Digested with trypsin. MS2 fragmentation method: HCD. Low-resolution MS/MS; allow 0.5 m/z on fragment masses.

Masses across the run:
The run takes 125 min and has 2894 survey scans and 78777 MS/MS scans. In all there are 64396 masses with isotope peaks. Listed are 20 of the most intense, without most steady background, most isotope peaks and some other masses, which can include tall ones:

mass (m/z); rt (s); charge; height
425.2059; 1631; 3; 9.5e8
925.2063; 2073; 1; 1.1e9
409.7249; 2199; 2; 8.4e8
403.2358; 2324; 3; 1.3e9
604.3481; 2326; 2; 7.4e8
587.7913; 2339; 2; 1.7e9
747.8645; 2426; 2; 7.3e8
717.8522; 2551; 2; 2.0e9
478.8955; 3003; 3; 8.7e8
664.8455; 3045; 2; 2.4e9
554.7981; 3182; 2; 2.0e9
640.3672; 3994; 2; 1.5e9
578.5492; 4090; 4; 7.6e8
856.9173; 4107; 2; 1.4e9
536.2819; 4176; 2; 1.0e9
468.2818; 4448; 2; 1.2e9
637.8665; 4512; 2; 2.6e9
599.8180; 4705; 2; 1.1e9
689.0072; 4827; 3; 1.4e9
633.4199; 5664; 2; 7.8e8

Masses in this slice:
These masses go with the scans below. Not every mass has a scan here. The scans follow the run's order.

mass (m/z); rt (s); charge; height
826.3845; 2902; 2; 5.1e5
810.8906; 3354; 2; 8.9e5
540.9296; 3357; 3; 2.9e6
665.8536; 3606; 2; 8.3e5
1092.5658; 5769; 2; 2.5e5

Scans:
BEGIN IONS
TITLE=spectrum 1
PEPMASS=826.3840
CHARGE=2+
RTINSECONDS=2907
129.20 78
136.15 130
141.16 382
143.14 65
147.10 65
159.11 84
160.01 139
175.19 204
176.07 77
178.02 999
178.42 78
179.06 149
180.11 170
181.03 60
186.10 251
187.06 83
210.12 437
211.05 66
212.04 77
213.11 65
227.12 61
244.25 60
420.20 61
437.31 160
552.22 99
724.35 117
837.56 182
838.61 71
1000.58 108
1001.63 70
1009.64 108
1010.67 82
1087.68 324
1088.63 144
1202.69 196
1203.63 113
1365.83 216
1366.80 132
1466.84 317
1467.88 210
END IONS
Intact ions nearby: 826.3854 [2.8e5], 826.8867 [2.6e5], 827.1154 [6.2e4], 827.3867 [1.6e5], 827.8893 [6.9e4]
First choice: (cam)-KTYDSYLGDDYVR
Posterior probability: 0.60
Other contenders: K(cam)TYDSYLGDDYVR, 0.20
The fragments leave the site open.
Peaks accounted for (first sequence): 1087.68: y9; 1466.84: y12; 186.10: b1; 1365.83: y11; 1467.88: y12 isotope; 175.19: y1; 1202.69: y10; 837.56: y7; 437.31: y3; 1088.63: y9 isotope; 1366.80: y11 isotope; 136.15: immonium Y; 724.35: y6; 1203.63: y10 isotope; 1000.58: y8; 552.22: y4; 838.61: y7 isotope; 1001.63: y8 isotope; 420.20: y3-NH3

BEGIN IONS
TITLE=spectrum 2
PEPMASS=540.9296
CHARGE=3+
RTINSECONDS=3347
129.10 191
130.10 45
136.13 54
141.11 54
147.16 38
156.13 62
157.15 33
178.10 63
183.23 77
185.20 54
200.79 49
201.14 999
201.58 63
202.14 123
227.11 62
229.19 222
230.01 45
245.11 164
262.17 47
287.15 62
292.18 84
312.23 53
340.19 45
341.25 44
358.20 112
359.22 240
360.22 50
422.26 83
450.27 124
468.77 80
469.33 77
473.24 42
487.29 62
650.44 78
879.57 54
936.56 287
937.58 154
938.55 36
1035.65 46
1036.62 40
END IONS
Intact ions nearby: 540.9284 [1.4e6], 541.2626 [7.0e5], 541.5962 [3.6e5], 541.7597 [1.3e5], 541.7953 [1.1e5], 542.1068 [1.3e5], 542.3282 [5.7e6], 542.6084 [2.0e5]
First choice: DLEDIVGGGDYKPDK
Posterior probability: 0.99
Peaks accounted for: 201.14: a2; 936.56: y9; 359.22: y3; 229.19: b2; 129.10: y1-H2O; 245.11: y2-NH3; 937.58: y9 isotope; 358.20: b3; 422.26: y12+++; 468.77: y9++; 650.44: y5; 487.29: y4; 136.13: immonium Y; 879.57: y8; 360.22: y3 isotope; 262.17: y2; 1035.65: y10; 340.19: b3-H2O; 473.24: b4; 147.16: y1

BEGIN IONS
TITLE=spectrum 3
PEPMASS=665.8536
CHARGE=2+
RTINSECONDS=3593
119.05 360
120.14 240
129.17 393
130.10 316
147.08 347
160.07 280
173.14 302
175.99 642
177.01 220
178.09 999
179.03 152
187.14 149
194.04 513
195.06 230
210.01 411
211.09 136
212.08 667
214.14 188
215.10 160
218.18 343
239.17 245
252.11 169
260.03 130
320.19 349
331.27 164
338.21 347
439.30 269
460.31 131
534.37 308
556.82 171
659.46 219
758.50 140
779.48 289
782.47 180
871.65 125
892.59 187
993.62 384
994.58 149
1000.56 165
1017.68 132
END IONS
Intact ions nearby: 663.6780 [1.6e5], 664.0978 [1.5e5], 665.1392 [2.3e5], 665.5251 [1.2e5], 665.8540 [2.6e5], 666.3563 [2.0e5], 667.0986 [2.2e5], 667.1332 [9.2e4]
First choice: NSKNQGIEEALK
Posterior probability: 0.30
Other contenders: C(cam)GLE(cam)QILEALK, 0.10; C(cam)GLEQILE(cam)ALK, 0.10
Peaks accounted for (first sequence): 129.17: y1-H2O; 147.08: y1; 1000.56: b9; 331.27: y3; 460.31: y4; 260.03: y2; 871.65: b8

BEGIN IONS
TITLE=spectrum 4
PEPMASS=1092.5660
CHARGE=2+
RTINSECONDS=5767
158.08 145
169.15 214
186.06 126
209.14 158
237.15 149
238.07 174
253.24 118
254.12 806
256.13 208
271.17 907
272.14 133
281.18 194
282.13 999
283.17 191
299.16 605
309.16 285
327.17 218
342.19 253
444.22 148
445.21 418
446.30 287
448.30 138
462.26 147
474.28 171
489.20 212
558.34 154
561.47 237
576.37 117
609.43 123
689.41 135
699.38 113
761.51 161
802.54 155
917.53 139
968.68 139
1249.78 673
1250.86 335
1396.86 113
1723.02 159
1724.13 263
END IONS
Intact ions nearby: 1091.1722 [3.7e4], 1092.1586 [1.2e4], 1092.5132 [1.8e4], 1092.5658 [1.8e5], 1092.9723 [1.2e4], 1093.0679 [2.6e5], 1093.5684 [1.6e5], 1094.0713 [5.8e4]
First choice: no confident match

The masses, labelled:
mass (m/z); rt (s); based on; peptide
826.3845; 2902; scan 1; (cam)-KTYDSYLGDDYVR (uncertain)
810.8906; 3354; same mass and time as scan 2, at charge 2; DLEDIVGGGDYKPDK
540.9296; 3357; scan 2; DLEDIVGGGDYKPDK
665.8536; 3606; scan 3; NSKNQGIEEALK (only a guess)
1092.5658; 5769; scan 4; unassigned